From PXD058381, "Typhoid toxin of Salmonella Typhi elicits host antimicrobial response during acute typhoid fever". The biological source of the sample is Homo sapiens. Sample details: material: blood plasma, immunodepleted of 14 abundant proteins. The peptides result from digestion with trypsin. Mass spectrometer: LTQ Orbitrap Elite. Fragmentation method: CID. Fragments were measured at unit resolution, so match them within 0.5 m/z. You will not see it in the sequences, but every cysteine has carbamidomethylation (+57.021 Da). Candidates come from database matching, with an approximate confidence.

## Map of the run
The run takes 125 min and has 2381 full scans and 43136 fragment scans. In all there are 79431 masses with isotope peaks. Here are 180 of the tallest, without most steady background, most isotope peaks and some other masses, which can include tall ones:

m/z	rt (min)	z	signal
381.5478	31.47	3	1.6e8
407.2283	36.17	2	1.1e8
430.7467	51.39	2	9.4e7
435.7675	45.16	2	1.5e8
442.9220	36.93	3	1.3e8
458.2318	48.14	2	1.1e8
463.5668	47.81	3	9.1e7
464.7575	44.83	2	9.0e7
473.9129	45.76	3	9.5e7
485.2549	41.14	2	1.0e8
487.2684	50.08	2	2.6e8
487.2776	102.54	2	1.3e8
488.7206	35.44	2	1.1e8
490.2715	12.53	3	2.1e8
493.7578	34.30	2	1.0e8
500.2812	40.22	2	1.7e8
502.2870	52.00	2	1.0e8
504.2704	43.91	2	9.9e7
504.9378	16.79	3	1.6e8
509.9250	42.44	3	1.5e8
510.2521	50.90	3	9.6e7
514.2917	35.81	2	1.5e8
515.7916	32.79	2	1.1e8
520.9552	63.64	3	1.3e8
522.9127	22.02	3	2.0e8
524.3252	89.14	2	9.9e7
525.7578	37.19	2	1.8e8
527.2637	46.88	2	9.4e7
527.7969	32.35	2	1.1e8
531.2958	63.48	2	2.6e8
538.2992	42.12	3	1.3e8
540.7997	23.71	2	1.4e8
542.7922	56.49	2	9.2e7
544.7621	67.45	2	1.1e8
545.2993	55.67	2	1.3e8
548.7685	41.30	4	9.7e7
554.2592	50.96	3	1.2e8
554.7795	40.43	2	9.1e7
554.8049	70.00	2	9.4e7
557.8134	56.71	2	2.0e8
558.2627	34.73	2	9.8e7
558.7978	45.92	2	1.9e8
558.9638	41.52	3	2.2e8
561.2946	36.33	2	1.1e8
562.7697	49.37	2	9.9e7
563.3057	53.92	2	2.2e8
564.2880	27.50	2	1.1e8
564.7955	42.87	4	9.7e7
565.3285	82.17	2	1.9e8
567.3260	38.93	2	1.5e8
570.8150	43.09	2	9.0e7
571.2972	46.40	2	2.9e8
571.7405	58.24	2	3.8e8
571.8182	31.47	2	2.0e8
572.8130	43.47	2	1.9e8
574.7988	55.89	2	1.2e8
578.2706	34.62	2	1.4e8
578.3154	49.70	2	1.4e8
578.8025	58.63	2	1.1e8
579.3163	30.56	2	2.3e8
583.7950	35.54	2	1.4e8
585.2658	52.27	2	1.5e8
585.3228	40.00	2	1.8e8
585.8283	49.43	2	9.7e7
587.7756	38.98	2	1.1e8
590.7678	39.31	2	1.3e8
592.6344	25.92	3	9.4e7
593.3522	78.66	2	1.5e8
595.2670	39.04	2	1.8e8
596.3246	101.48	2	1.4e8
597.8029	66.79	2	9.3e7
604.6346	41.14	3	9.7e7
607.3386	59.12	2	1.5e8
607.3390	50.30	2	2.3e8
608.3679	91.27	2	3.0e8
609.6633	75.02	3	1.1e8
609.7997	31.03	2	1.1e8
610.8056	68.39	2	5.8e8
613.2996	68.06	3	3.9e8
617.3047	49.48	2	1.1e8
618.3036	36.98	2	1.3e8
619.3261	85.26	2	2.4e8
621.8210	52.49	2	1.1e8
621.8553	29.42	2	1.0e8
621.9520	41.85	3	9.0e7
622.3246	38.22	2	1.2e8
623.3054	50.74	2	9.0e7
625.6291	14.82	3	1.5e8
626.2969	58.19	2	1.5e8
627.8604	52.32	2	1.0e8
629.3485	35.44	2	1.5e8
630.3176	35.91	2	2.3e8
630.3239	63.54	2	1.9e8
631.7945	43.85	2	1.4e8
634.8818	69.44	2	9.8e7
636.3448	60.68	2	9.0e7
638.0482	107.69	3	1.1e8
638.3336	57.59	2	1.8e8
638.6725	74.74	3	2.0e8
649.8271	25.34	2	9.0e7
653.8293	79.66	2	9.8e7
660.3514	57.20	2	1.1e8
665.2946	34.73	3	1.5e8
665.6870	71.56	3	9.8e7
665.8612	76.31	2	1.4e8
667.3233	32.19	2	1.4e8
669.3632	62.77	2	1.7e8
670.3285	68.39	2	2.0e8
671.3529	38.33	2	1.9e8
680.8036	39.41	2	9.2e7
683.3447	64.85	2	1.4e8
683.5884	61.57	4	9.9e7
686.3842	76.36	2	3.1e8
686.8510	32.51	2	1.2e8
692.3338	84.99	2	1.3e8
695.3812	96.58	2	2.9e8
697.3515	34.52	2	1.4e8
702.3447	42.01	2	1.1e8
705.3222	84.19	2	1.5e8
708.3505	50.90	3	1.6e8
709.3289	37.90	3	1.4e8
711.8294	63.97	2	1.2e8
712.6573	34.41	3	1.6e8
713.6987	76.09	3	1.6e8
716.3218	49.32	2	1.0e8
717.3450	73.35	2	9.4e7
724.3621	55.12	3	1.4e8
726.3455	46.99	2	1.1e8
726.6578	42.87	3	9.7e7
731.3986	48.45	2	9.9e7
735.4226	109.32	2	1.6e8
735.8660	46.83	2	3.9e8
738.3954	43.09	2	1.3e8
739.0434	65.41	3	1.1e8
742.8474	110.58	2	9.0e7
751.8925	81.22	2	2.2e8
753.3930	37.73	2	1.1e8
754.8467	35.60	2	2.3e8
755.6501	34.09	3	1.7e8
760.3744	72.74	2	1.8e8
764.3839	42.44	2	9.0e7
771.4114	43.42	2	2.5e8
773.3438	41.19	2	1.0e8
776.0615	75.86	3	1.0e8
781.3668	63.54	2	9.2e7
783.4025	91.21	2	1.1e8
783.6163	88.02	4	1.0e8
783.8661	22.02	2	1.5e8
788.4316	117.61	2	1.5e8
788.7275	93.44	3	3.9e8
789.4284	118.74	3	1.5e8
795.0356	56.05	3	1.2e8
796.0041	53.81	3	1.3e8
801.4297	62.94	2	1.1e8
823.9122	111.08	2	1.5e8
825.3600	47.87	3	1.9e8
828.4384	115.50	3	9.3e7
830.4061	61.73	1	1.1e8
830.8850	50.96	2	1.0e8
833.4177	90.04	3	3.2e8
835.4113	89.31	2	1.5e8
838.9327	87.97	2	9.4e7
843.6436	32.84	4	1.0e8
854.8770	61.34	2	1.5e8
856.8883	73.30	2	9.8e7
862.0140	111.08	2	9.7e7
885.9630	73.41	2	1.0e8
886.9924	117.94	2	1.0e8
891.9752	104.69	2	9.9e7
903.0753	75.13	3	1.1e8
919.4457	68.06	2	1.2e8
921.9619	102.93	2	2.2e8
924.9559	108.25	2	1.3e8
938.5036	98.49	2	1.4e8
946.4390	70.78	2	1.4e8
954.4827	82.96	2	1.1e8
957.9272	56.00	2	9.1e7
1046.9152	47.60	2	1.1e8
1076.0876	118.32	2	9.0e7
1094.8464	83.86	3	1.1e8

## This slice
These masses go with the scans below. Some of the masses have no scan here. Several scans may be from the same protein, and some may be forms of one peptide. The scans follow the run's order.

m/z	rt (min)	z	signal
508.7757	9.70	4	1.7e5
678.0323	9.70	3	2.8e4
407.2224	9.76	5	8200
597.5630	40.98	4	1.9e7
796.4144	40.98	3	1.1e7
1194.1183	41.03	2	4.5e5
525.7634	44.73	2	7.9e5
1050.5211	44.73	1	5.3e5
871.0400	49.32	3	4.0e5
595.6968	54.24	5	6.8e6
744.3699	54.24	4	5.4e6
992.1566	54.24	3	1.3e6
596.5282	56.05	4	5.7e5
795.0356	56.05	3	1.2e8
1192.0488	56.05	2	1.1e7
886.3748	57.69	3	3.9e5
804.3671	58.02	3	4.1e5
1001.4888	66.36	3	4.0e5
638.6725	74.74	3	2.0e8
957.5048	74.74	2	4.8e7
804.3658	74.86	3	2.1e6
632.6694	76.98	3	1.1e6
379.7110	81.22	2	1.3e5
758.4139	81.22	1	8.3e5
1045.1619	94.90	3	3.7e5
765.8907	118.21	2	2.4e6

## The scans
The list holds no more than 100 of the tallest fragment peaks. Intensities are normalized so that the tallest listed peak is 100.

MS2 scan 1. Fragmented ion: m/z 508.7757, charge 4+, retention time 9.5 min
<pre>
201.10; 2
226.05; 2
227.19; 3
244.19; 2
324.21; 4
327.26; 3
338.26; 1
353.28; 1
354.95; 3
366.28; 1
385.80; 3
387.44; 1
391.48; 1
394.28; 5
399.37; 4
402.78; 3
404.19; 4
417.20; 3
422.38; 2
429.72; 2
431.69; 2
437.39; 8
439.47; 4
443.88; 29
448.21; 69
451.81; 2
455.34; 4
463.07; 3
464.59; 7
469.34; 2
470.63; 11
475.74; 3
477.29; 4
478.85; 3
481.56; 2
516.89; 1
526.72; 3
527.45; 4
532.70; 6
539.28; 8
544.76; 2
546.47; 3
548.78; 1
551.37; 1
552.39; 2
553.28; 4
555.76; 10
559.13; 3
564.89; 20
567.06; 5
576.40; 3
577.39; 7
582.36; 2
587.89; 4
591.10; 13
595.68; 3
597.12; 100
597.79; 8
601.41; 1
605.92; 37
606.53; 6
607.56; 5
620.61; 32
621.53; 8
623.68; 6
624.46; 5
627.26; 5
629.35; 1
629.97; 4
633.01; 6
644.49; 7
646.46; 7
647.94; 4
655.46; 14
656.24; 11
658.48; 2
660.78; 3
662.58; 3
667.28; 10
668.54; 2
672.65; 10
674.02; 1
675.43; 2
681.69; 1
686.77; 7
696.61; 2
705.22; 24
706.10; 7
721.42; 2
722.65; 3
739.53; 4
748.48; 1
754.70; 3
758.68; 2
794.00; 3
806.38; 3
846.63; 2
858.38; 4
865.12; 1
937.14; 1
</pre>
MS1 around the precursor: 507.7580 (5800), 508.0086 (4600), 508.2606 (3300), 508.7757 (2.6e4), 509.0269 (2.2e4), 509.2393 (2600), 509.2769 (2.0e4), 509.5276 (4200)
Top candidate: QDPPSVVVTSHQAPGEKKK (high)
Interpreted peaks: 244.19 is b(2) | 437.39 is y(12)^3 | 470.63 is y(13)^3 | 555.76 is y(10)^2 | 564.89 is y(16)^3 | 597.12 is y(17)^3 or y(11)-18^2 | 605.92 is y(11)^2 | 655.46 is y(12)^2 | 705.22 is y(13)^2 or b(7)-18

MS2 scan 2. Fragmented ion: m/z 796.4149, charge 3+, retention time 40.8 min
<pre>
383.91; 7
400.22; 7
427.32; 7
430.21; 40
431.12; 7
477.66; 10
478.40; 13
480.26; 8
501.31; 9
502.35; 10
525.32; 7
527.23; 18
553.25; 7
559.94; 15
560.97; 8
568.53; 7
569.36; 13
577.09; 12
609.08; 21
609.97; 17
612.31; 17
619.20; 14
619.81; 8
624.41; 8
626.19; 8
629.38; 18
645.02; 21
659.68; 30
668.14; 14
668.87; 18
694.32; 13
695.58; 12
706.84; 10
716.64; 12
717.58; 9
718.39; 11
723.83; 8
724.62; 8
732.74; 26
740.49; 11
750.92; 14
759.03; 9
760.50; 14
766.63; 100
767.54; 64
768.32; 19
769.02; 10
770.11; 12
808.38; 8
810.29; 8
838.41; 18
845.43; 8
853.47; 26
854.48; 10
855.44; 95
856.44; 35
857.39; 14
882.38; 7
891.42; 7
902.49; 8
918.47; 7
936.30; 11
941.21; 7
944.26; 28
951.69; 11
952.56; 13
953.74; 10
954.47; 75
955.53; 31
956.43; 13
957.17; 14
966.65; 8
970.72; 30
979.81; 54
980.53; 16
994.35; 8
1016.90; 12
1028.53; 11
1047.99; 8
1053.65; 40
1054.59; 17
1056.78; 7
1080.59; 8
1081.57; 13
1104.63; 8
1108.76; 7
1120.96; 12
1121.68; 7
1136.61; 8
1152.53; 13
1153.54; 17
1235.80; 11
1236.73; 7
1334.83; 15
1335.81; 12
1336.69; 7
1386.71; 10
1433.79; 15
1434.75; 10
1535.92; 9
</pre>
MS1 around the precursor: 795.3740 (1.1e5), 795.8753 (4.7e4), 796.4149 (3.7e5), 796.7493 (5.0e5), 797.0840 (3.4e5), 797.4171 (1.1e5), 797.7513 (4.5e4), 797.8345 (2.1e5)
Top candidate: NILDRQDPPSVVVTSHQAPGEK (high)
Interpreted peaks: 383.91 is y(7)^2 | 427.32 is y(8)^2 | 430.21 is y(4) | 431.12 is y(4) iso1 | 501.31 is y(5) | 525.32 is b(9)^2 | 577.09 is y(11)^2 | 612.31 is b(5) or y(6)-17 | 629.38 is y(6) | 645.02 is y(18)^3 | 668.14 is b(12)^2 | 718.39 is y(14)^2 | 740.49 is b(6) | 766.63 is y(15)^2 or y(7) | 838.41 is b(7)-17 | 853.47 is y(8) | 854.48 is y(8) iso1 | 855.44 is b(7) | 856.44 is b(7) iso1 | 944.26 is b(17)^2 | 952.56 is b(8) | 953.74 is b(8) iso1 | 954.47 is y(9) | 955.53 is y(9) iso1 | 966.65 is y(18)^2 | 970.72 is b(18)-18^2 | 979.81 is b(18)^2 | 1028.53 is b(19)^2 | 1053.65 is y(10) | 1054.59 is y(10) iso1 | 1056.78 is b(20)^2 | 1080.59 is y(20)^2 | 1136.61 is b(10) | 1152.53 is y(11) | 1235.80 is b(11) | 1236.73 is b(11) iso1 | 1334.83 is b(12) | 1335.81 is b(12) iso1 | 1433.79 is b(13) | 1434.75 is b(13) iso1

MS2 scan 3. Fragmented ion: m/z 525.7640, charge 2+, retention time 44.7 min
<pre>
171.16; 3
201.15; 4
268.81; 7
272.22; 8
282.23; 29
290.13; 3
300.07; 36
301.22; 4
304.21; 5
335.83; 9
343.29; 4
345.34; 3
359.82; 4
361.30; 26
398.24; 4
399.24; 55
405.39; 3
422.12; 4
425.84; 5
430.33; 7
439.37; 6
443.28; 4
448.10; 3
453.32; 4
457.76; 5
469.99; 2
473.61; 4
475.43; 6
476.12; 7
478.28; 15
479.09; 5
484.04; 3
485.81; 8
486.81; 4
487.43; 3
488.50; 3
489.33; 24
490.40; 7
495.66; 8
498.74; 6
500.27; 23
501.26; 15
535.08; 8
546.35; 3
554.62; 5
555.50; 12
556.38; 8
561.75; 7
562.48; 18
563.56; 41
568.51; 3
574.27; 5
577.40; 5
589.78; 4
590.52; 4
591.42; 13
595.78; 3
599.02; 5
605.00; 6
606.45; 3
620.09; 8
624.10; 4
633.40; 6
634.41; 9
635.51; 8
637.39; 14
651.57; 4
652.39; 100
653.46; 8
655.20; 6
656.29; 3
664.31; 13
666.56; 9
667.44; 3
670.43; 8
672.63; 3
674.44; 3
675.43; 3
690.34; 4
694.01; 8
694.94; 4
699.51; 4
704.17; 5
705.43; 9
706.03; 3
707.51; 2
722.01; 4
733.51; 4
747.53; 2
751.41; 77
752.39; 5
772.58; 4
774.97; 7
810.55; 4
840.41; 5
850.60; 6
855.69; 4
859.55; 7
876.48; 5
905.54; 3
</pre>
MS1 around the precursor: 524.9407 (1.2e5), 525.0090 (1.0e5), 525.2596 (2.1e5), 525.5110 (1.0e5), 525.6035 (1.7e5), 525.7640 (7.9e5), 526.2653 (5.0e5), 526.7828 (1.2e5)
Top candidate: [+27.9949]-ATVVYQGER (fairly high)
Interpreted peaks: 201.15 is b(2) | 272.22 is a(3) | 282.23 is b(3)-18 | 300.07 is b(3) | 304.21 is y(2) | 343.29 is y(3)-18 | 361.30 is y(3) | 399.24 is b(4) | 489.33 is y(4) | 490.40 is y(4) iso1 | 562.48 is b(5) | 634.41 is y(5)-18 | 652.39 is y(5) | 653.46 is y(5) iso1 | 690.34 is b(6) | 747.53 is b(7) | 751.41 is y(6) | 752.39 is y(6) iso1 | 850.60 is y(7) | 876.48 is b(8)

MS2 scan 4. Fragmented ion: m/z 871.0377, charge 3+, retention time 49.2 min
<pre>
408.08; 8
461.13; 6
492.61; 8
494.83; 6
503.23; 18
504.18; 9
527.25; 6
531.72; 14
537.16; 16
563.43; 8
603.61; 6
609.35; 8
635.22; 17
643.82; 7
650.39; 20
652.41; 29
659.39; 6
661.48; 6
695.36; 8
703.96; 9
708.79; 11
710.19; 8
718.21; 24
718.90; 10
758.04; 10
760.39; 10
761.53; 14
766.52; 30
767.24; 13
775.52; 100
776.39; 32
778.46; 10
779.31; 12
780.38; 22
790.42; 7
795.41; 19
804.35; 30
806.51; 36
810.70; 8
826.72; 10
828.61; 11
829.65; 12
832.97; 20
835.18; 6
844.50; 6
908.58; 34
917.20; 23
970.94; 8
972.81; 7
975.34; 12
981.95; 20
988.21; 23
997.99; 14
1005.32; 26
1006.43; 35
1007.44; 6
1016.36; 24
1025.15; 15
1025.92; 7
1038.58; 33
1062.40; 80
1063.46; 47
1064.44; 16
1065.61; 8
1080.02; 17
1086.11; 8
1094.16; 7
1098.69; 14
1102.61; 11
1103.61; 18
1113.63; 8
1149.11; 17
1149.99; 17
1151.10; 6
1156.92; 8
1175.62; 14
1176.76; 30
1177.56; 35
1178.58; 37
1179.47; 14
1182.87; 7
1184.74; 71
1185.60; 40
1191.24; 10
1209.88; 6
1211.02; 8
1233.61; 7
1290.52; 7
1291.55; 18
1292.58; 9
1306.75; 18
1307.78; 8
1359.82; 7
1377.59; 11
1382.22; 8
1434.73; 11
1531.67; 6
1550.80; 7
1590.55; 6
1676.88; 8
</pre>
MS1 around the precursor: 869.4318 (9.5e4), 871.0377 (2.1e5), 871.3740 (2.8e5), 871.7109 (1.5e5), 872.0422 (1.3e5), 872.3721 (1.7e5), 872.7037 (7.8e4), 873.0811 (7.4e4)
Top candidate: DKATFGCHD[-18.0106]GYSLDGPEEIECTK (medium); alternatively DKATFGCHDGYS[-18.0106]LDGPEEIECTK (very low)
Same sequence; the site is what is uncertain.
Interpreted peaks, taking the likeliest candidate: 408.08 is y(3) | 503.23 is y(8)^2 | 537.16 is y(4) | 563.43 is b(5) | 650.39 is y(5) | 652.41 is b(12)-18^2 | 661.48 is b(12)^2 | 718.21 is b(13)^2 | 766.52 is y(20)^3 or b(14)-18^2 | 775.52 is b(14)^2 | 779.31 is y(6) | 780.38 is b(7) | 832.97 is y(22)^3 | 908.58 is y(7) | 917.20 is b(17)^2 or b(8) | 1005.32 is y(8) | 1025.15 is y(18)^2 | 1062.40 is y(9) | 1063.46 is y(9) iso1 | 1098.69 is y(19)^2 | 1102.61 is b(20)^2 | 1149.11 is y(20)^2 | 1177.56 is y(10) | 1184.74 is y(21)^2 | 1290.52 is y(11) | 1377.59 is y(12) | 1434.73 is b(13) | 1531.67 is b(14)-18

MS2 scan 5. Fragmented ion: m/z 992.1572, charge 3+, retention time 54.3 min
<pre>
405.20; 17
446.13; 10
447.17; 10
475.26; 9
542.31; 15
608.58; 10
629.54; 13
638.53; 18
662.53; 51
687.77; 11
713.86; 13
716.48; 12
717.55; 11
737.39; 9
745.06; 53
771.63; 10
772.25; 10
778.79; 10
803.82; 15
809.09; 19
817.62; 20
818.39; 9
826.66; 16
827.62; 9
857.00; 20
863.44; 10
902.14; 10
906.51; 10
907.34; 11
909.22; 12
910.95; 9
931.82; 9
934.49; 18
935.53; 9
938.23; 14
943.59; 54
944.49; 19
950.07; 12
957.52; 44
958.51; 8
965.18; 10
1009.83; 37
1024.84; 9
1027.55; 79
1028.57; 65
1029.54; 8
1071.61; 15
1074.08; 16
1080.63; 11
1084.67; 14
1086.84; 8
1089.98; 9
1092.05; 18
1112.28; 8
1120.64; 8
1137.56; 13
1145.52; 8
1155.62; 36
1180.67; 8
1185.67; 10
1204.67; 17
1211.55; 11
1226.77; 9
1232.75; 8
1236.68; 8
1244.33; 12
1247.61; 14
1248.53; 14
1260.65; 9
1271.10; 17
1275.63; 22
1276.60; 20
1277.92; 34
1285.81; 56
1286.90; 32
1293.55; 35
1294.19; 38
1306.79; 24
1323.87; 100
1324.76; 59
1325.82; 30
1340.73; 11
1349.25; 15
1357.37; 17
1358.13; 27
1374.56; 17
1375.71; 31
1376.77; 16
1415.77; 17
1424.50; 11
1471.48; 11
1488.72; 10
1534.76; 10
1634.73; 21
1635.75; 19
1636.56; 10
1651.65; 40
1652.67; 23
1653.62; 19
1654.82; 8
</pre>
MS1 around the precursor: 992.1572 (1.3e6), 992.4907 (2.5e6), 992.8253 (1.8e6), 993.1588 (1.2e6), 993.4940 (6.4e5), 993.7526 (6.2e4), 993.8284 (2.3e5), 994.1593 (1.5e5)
Top candidate: CPFPSRPDNGFVNYPAKPTLYYKDK (high)
Interpreted peaks: 405.20 is b(3) | 638.53 is b(11)^2 | 662.53 is y(11)^2 | 687.77 is b(12)^2 | 716.48 is y(5) | 745.06 is b(13)^2 | 826.66 is b(14)^2 | 943.59 is b(24)^3 or y(16)-18^2 | 957.52 is b(8) | 958.51 is b(8) iso1 | 1009.83 is y(17)^2 | 1027.55 is y(8) | 1028.57 is y(8) iso1 | 1071.61 is b(9) | 1155.62 is y(9) | 1211.55 is b(21)^2 | 1226.77 is y(10) | 1275.63 is b(11) | 1276.60 is b(11) iso1 | 1285.81 is y(22)^2 | 1293.55 is b(22)^2 | 1323.87 is y(11) | 1324.76 is y(11) iso1 | 1357.37 is b(23)^2 | 1374.56 is b(12) | 1488.72 is b(13) | 1651.65 is b(14) | 1652.67 is b(14) iso1

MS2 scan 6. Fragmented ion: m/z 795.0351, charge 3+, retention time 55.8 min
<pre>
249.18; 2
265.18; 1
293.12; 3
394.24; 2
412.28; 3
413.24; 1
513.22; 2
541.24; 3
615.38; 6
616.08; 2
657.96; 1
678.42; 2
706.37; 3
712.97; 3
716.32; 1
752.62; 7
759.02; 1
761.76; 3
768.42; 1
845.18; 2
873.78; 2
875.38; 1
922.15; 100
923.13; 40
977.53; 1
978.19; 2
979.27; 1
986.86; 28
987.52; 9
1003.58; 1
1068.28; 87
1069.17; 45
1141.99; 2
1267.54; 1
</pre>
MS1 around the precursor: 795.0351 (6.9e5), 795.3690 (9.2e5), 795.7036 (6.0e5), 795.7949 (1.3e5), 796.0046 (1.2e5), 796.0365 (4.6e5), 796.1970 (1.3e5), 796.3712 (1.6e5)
Top candidate: TFYEPGEEITYSCKPGYVSR (fairly high)
Interpreted peaks: 412.28 is b(3) | 541.24 is b(4) | 615.38 is y(16)^3 | 761.76 is y(19)^3 | 845.18 is y(14)^2 | 922.15 is y(16)^2 | 986.86 is y(17)^2 | 1068.28 is y(18)^2

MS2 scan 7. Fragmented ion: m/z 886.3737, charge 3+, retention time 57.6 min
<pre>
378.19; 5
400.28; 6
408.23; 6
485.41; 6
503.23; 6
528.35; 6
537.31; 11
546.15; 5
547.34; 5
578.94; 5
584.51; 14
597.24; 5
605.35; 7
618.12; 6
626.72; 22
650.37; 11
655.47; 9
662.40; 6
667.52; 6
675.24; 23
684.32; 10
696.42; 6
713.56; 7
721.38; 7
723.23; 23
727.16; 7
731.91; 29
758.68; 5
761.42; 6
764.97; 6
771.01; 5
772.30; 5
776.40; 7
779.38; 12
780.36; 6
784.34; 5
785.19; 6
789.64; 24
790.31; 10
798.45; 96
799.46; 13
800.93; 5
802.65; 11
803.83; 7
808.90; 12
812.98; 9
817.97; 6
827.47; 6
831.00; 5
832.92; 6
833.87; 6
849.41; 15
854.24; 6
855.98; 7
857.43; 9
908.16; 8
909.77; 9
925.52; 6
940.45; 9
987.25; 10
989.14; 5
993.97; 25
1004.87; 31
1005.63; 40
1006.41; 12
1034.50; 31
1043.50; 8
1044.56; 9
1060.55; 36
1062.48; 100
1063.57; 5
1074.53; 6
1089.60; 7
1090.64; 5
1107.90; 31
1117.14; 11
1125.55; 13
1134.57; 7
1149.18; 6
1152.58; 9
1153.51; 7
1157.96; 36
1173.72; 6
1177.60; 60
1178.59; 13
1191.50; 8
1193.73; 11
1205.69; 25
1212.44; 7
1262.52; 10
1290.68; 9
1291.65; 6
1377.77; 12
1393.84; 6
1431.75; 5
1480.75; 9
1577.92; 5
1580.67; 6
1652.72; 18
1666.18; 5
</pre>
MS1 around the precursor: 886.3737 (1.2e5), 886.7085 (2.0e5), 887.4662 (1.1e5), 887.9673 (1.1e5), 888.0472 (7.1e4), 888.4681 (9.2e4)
Top candidate: [+27.9949]-DKATFGCHDGYSLDGPEEIECTK (medium); alternatively DK[+27.9949]ATFGCHDGYSLDGPEEIECTK (very low)
Same sequence; the site is what is uncertain.
Interpreted peaks, taking the likeliest candidate: 408.23 is y(3) | 537.31 is y(4) | 650.37 is y(5) | 684.32 is b(12)^2 | 731.91 is b(13)-18^2 | 761.42 is y(6)-18 | 771.01 is y(13)^2 | 779.38 is y(6) | 780.36 is y(6) iso1 | 789.64 is b(14)-18^2 | 798.45 is b(14)^2 | 817.97 is b(15)-18^2 | 925.52 is y(16)^2 | 1004.87 is b(18)^2 | 1005.63 is y(8) or y(17)^2 | 1043.50 is b(9)-17 | 1044.56 is y(9)-18 | 1060.55 is b(9) | 1062.48 is y(9) | 1063.57 is y(9) iso1 | 1107.90 is y(19)^2 | 1125.55 is b(20)^2 | 1157.96 is y(20)^2 | 1177.60 is y(10) | 1178.59 is y(10) iso1 | 1193.73 is y(21)^2 | 1205.69 is b(21)^2 | 1290.68 is y(11) | 1291.65 is y(11) iso1 | 1377.77 is y(12) | 1480.75 is b(13) | 1652.72 is b(15)

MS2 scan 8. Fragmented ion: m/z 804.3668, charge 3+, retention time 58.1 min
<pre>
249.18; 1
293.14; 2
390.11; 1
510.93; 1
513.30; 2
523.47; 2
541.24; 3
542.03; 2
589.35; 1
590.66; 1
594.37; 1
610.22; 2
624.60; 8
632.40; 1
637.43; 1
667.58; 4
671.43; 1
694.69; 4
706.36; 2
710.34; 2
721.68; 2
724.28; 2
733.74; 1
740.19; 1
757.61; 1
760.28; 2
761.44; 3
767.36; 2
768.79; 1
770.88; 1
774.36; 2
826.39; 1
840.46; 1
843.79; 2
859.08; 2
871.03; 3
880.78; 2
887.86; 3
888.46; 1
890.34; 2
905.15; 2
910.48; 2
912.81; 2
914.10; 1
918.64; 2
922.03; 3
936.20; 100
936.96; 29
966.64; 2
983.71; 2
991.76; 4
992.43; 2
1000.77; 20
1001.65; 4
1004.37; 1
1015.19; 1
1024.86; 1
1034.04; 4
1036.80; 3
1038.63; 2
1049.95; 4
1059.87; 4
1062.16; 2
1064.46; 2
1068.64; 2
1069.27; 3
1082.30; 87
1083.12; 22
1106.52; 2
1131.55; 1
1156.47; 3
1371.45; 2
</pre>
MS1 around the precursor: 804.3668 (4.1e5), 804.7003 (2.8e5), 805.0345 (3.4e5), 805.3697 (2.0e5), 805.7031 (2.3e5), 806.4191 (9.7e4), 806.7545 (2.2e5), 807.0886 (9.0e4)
Top candidate: TFYEPGEEITYSCKPGYVS[+27.9949]R (very low); alternatively TFYEPGEEITYS[+27.9949]CKPGYVSR (very low)
Same sequence; the site is what is uncertain.
Interpreted peaks, taking the likeliest candidate: 541.24 is b(4) | 859.08 is y(14)^2 | 936.20 is y(16)^2 | 1000.77 is y(17)^2 | 1064.46 is y(9)-17 | 1082.30 is y(18)^2

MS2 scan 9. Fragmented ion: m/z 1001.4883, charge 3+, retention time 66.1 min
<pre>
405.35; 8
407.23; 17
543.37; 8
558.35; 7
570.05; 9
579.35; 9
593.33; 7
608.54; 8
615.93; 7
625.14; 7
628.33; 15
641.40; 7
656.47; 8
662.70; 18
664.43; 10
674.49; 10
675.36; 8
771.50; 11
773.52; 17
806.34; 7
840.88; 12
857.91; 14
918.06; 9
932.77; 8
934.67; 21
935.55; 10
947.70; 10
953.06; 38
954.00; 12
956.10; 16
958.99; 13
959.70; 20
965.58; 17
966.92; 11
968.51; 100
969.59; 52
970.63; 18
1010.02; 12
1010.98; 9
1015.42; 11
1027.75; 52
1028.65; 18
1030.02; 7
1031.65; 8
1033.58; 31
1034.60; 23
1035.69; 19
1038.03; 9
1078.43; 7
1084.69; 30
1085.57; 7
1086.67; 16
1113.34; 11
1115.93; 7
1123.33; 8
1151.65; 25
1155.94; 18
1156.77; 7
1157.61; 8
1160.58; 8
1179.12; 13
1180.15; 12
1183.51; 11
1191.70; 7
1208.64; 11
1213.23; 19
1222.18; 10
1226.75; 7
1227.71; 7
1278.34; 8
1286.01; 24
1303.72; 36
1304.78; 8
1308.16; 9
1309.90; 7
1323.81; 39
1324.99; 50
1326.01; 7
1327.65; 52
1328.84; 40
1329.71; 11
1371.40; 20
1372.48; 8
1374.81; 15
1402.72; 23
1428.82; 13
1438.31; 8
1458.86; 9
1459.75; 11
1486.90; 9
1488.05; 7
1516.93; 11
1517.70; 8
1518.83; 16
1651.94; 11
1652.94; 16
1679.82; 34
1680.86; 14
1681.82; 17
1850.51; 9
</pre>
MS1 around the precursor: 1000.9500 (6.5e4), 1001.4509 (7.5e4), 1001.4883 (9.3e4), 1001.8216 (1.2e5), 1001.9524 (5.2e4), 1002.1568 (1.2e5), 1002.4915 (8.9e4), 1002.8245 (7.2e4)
Against scan 5, the neutral mass is about 27.99 Da heavier. Recurring here: that scan's y(8), y(10), y(11), y(11)^2 and y(22)^2. Shifted by that mass, divided by the ion's charge: that scan's b(11) to 1303.72, b(12) to 1402.72, b(13) to 1516.93, b(14) to 1679.82, b(23)^2 to 1371.40.
Top candidate: [+27.9949]-CPFPSRPDNGFVNYPAKPTLYYKDK (medium); alternatively CPFPS[+27.9949]RPDNGFVNYPAKPTLYYKDK (very low)
Same sequence; the site is what is uncertain.
Interpreted peaks, taking the likeliest candidate: 405.35 is a(3) | 662.70 is y(11)^2 | 773.52 is b(6) | 968.51 is b(8)-17 | 969.59 is b(8)-17 iso1 | 1027.75 is y(8) | 1028.65 is y(8) iso1 | 1115.93 is y(19)^2 | 1226.75 is y(10) | 1286.01 is y(22)^2 | 1303.72 is b(11) | 1304.78 is b(11) iso1 | 1323.81 is y(11) | 1371.40 is b(23)^2 | 1402.72 is b(12) | 1428.82 is b(24)^2 | 1486.90 is y(12) | 1488.05 is y(12) iso1 | 1516.93 is b(13) | 1679.82 is b(14) | 1680.86 is b(14) iso1

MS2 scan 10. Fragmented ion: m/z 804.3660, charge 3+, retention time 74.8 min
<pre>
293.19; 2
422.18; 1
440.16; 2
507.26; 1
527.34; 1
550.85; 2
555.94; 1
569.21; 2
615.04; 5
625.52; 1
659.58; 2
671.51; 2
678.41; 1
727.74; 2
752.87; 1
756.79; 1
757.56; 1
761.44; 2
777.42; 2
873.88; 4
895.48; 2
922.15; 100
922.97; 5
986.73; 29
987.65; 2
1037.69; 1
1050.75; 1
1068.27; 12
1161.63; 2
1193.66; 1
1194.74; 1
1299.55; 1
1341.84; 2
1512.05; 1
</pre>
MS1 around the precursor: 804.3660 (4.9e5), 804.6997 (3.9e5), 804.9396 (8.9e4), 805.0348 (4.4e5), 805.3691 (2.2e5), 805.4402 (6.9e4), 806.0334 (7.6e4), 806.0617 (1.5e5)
Top candidate: [+27.9949]-TFYEPGEEITYSCKPGYVSR (very low)
Interpreted peaks: 440.16 is b(3) | 569.21 is b(4) | 615.04 is y(16)^3 | 873.88 is y(15)^2 | 922.15 is y(16)^2 | 986.73 is y(17)^2 | 1068.27 is y(18)^2

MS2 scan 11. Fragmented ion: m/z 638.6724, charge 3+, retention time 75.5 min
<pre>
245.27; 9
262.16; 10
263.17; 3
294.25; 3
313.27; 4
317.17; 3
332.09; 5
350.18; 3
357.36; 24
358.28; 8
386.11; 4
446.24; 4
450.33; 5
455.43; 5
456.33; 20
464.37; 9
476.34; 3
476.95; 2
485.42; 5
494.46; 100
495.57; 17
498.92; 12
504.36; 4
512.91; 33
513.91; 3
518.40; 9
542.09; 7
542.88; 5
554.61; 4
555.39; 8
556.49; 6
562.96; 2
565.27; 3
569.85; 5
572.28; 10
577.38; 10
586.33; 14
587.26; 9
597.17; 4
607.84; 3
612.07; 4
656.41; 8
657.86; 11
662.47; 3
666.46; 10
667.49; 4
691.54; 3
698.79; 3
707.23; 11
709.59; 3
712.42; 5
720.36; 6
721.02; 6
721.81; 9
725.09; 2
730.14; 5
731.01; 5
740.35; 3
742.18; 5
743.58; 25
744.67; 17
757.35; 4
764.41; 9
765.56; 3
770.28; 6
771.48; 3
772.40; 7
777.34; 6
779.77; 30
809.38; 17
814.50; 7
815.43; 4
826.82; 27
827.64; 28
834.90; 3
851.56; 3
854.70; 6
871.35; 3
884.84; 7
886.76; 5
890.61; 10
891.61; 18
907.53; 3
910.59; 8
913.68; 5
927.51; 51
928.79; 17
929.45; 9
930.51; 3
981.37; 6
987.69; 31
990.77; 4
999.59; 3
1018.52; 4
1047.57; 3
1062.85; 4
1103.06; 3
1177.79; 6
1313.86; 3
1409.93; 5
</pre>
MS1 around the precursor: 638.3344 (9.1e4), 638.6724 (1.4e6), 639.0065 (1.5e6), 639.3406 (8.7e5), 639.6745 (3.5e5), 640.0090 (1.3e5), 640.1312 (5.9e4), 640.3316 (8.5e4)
Top candidate: TCPKPDDLPFSTVVPLK (high)
Interpreted peaks: 262.16 is b(2) | 357.36 is y(3) | 358.28 is y(3) iso1 | 456.33 is y(4) | 464.37 is b(8)^2 | 494.46 is y(9)^2 | 512.91 is b(9)^2 | 555.39 is y(5) | 577.38 is b(10)-18^2 | 586.33 is b(10)^2 | 656.41 is y(6) | 743.58 is y(7) | 779.77 is b(14)^2 | 814.50 is b(7) | 815.43 is b(7) iso1 | 890.61 is y(8) | 927.51 is b(8) | 987.69 is y(9)

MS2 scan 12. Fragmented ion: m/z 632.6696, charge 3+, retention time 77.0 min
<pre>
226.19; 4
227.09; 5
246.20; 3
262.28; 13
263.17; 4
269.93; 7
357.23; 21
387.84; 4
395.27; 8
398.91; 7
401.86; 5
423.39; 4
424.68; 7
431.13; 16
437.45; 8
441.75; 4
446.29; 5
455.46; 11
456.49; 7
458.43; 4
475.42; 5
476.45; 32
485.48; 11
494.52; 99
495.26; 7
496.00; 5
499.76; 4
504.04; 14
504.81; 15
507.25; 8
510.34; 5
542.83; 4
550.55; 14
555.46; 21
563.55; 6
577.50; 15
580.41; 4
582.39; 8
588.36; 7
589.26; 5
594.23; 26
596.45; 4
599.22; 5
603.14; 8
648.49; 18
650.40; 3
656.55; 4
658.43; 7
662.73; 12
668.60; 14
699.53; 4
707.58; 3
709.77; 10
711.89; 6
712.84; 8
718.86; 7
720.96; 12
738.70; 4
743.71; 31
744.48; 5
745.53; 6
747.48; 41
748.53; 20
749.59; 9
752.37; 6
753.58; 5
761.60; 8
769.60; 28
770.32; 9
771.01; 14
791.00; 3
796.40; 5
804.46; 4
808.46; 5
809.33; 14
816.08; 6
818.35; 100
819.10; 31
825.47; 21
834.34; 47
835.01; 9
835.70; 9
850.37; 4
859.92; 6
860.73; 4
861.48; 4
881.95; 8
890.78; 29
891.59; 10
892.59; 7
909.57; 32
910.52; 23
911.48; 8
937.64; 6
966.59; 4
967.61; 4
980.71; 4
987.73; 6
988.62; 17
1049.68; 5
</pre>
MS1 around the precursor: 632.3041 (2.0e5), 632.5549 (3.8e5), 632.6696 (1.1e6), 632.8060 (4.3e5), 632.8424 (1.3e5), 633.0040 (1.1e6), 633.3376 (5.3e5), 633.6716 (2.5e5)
Compared with scan 11, the neutral mass is about 18.01 Da lighter. Recurring here: that scan's b(2), y(3), y(5), y(6), y(7), y(8), y(9) and y(9)^2. Shifted by that mass, divided by the ion's charge: scan 11's b(7) to 796.40, b(8) to 909.57, b(8)^2 to 455.46, b(9)^2 to 504.04, b(10)^2 to 577.50.
Top candidate: TCPKPDD[-18.0106]LPFSTVVPLK (medium); alternatively TCPKPD[-18.0106]DLPFSTVVPLK (very low)
Same sequence; the site is what is uncertain.
Interpreted peaks, taking the likeliest candidate: 262.28 is b(2) | 357.23 is y(3) | 455.46 is b(8)^2 | 494.52 is y(9)^2 | 504.04 is b(9)^2 | 555.46 is y(5) | 577.50 is b(10)^2 | 656.55 is y(6) | 699.53 is b(6) | 720.96 is b(13)^2 | 743.71 is y(7) | 769.60 is y(14)^2 | 796.40 is b(7) | 818.35 is y(15)^2 | 819.10 is b(15)^2 | 890.78 is y(8) | 891.59 is y(8) iso1 | 909.57 is b(8) | 910.52 is b(8) iso1 | 987.73 is y(9) | 988.62 is b(9)-18

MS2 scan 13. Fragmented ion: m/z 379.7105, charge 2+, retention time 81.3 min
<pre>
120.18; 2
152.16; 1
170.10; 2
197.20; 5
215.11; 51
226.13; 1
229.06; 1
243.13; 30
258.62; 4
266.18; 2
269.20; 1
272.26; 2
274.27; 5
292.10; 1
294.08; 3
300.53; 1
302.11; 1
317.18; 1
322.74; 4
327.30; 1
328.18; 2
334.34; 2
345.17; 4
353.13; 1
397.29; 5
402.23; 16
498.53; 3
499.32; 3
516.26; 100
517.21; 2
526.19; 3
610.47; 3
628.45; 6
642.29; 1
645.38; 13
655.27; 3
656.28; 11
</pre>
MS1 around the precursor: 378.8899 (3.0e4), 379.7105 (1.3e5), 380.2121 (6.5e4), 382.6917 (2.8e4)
Top candidate: LENGAVR (high)
Interpreted peaks: 215.11 is a(2) | 243.13 is b(2) | 258.62 is y(5)^2 | 274.27 is y(2) | 345.17 is y(3) | 397.29 is b(4)-17 | 402.23 is y(4) | 499.32 is y(5)-17 | 516.26 is y(5) | 517.21 is y(5) iso1 | 645.38 is y(6)

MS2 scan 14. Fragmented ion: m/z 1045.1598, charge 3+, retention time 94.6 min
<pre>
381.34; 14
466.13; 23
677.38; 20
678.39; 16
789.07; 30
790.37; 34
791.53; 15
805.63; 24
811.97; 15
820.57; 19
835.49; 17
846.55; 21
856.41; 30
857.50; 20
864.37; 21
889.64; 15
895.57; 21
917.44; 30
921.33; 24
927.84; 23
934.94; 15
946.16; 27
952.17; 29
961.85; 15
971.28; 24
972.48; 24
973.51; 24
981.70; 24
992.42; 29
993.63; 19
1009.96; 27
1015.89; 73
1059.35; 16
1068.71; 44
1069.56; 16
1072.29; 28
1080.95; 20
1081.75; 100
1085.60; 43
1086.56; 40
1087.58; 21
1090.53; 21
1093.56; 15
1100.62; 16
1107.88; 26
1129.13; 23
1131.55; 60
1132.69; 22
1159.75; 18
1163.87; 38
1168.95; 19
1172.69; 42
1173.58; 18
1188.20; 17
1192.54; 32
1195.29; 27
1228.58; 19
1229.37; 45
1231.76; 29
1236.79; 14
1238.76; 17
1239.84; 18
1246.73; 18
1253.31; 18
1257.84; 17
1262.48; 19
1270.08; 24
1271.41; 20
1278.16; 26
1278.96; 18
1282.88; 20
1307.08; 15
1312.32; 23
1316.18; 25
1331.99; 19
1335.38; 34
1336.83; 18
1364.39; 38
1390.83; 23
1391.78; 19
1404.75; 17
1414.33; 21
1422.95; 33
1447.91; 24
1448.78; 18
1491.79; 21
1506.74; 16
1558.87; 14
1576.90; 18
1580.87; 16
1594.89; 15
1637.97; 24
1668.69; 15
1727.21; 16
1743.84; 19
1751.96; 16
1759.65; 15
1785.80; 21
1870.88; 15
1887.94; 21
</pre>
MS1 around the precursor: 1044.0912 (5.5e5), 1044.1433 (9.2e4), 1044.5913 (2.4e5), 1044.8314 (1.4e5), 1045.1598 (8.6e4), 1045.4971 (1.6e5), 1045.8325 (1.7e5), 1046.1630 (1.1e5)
Top candidate: LQETSNWLLSQQQADGSFQDPCPVLDR with an M+1 precursor (very low); alternatively LQETSNWLLSQQQ[+0.9840]ADGSFQDPCPVLDR (very low); alternatively LQETSN[+0.9840]WLLSQQQADGSFQDPCPVLDR (very low)
Interpreted peaks, taking the likeliest candidate: 789.07 is y(14)^2 | 805.63 is b(14)-18^2 | 856.41 is y(7) | 857.50 is y(7) iso1 | 972.48 is b(8) | 1080.95 is y(19)^2 | 1081.75 is b(19)^2 | 1085.60 is b(9) | 1172.69 is b(10) | 1173.58 is b(10) iso1 | 1228.58 is y(10)-18 | 1246.73 is y(10) | 1316.18 is b(23)^2 | 1390.83 is y(12) | 1391.78 is y(12) iso1 | 1576.90 is y(14)

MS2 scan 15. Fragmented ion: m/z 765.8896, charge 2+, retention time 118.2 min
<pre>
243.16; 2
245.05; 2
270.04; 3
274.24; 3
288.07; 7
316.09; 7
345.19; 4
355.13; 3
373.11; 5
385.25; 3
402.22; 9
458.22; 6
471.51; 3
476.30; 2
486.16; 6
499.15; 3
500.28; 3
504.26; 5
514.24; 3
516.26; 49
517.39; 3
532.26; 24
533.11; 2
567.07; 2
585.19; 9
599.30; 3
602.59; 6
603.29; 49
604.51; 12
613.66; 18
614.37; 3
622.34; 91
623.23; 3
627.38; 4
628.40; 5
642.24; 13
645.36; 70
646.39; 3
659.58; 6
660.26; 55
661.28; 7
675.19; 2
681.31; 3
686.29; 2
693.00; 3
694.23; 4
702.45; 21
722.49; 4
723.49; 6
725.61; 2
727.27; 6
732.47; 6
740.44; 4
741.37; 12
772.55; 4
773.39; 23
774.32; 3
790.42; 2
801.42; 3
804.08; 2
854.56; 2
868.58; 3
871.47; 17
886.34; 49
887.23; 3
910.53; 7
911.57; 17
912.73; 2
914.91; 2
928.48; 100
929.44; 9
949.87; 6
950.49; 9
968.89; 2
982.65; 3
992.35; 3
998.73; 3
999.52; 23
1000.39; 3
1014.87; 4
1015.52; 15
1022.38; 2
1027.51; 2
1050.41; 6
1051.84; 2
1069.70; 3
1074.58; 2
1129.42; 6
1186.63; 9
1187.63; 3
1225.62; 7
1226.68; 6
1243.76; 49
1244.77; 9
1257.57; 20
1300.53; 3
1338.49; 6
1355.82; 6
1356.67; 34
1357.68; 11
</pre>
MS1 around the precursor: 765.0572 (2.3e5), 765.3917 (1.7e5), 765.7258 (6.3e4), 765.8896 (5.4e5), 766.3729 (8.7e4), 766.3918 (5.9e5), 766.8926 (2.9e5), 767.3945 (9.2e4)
Compared with scan 13, the neutral mass is about 772.36 Da heavier. Recurring here: scan 13's y(2), y(3), y(4), y(5) and y(6). Moved by the same mass: scan 13's b(2) to 1015.52 (b(9) here).
Top candidate: [+27.9949]-VCPFAGILENGAVR (fairly high)
Interpreted peaks: 270.04 is b(2)-18 | 274.24 is y(2) | 288.07 is b(2) | 345.19 is y(3) | 402.22 is y(4) | 504.26 is a(4) | 514.24 is b(4)-18 | 516.26 is y(5) | 517.39 is y(5) iso1 | 532.26 is b(4) | 533.11 is b(4) iso1 | 585.19 is b(5)-18 | 603.29 is b(5) | 622.34 is y(12)^2 | 627.38 is y(6)-18 | 642.24 is b(6)-18 | 645.36 is y(6) | 646.39 is y(6) iso1 | 660.26 is b(6) | 661.28 is b(6) iso1 | 702.45 is y(13)^2 | 740.44 is y(7)-18 | 741.37 is y(7)-17 | 773.39 is b(7) | 774.32 is b(7) iso1 | 854.56 is y(8)-17 | 871.47 is y(8) | 886.34 is b(8) | 887.23 is b(8) iso1 | 910.53 is y(9)-18 | 911.57 is y(9)-17 | 912.73 is y(9)-17 iso1 | 928.48 is y(9) | 929.44 is y(9) iso1 | 999.52 is y(10) | 1000.39 is y(10) iso1 | 1015.52 is b(9) | 1186.63 is b(11) | 1187.63 is b(11) iso1 | 1225.62 is y(12)-18 | 1243.76 is y(12) | 1244.77 is y(12) iso1 | 1257.57 is b(12) | 1356.67 is b(13) | 1357.68 is b(13) iso1

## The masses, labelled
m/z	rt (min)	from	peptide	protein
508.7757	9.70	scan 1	QDPPSVVVTSHQAPGEKKK	AZGP1
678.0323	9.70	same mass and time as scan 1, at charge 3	QDPPSVVVTSHQAPGEKKK	AZGP1
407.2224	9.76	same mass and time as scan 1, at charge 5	QDPPSVVVTSHQAPGEKKK	AZGP1
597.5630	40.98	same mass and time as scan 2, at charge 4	NILDRQDPPSVVVTSHQAPGEK	AZGP1
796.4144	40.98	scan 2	NILDRQDPPSVVVTSHQAPGEK	AZGP1
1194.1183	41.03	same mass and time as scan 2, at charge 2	NILDRQDPPSVVVTSHQAPGEK	AZGP1
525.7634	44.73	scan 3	[+27.9949]-ATVVYQGER	APOH
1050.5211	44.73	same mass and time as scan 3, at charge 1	[+27.9949]-ATVVYQGER	APOH
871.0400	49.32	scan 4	DKATFGCHD[-18.0106]GYSLDGPEEIECTK (site uncertain)	APOH
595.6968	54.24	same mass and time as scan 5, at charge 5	CPFPSRPDNGFVNYPAKPTLYYKDK	APOH
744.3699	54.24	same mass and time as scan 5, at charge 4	CPFPSRPDNGFVNYPAKPTLYYKDK	APOH
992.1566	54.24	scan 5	CPFPSRPDNGFVNYPAKPTLYYKDK	APOH
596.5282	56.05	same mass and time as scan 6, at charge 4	TFYEPGEEITYSCKPGYVSR	APOH
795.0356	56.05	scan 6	TFYEPGEEITYSCKPGYVSR	APOH
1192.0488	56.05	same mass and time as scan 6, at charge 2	TFYEPGEEITYSCKPGYVSR	APOH
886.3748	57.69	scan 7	[+27.9949]-DKATFGCHDGYSLDGPEEIECTK (site uncertain)	APOH
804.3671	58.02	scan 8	TFYEPGEEITYSCKPGYVS[+27.9949]R (only a guess)	APOH, if the peptide is right
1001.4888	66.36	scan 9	[+27.9949]-CPFPSRPDNGFVNYPAKPTLYYKDK (site uncertain)	APOH
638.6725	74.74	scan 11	TCPKPDDLPFSTVVPLK	APOH
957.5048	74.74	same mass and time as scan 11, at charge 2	TCPKPDDLPFSTVVPLK	APOH
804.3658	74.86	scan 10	[+27.9949]-TFYEPGEEITYSCKPGYVSR (only a guess)	APOH, if the peptide is right
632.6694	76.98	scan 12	TCPKPDD[-18.0106]LPFSTVVPLK (site uncertain)	APOH
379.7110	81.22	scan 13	LENGAVR	APOH
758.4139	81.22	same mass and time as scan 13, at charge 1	LENGAVR	APOH
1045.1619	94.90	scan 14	LQETSNWLLSQQQADGSFQDPCPVLDR with an M+1 precursor (only a guess)	C4A, if the peptide is right
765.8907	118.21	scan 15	[+27.9949]-VCPFAGILENGAVR	APOH

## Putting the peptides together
- Scans 1 and 2: 2 peptides of Zinc-alpha-2-glycoprotein (AZGP1, P25311). These scans cover residues 199-222 of its 298 residues.
- Scans 3, 4, 5, 6, 7, 9, 11, 12, 13 and 15: 7 peptides of Beta-2-glycoprotein 1 (APOH, P02749). These scans cover residues 22-58, 83-96, 205-250 and 271-279 of its 345 residues. Scans 8 and 10 may belong here too.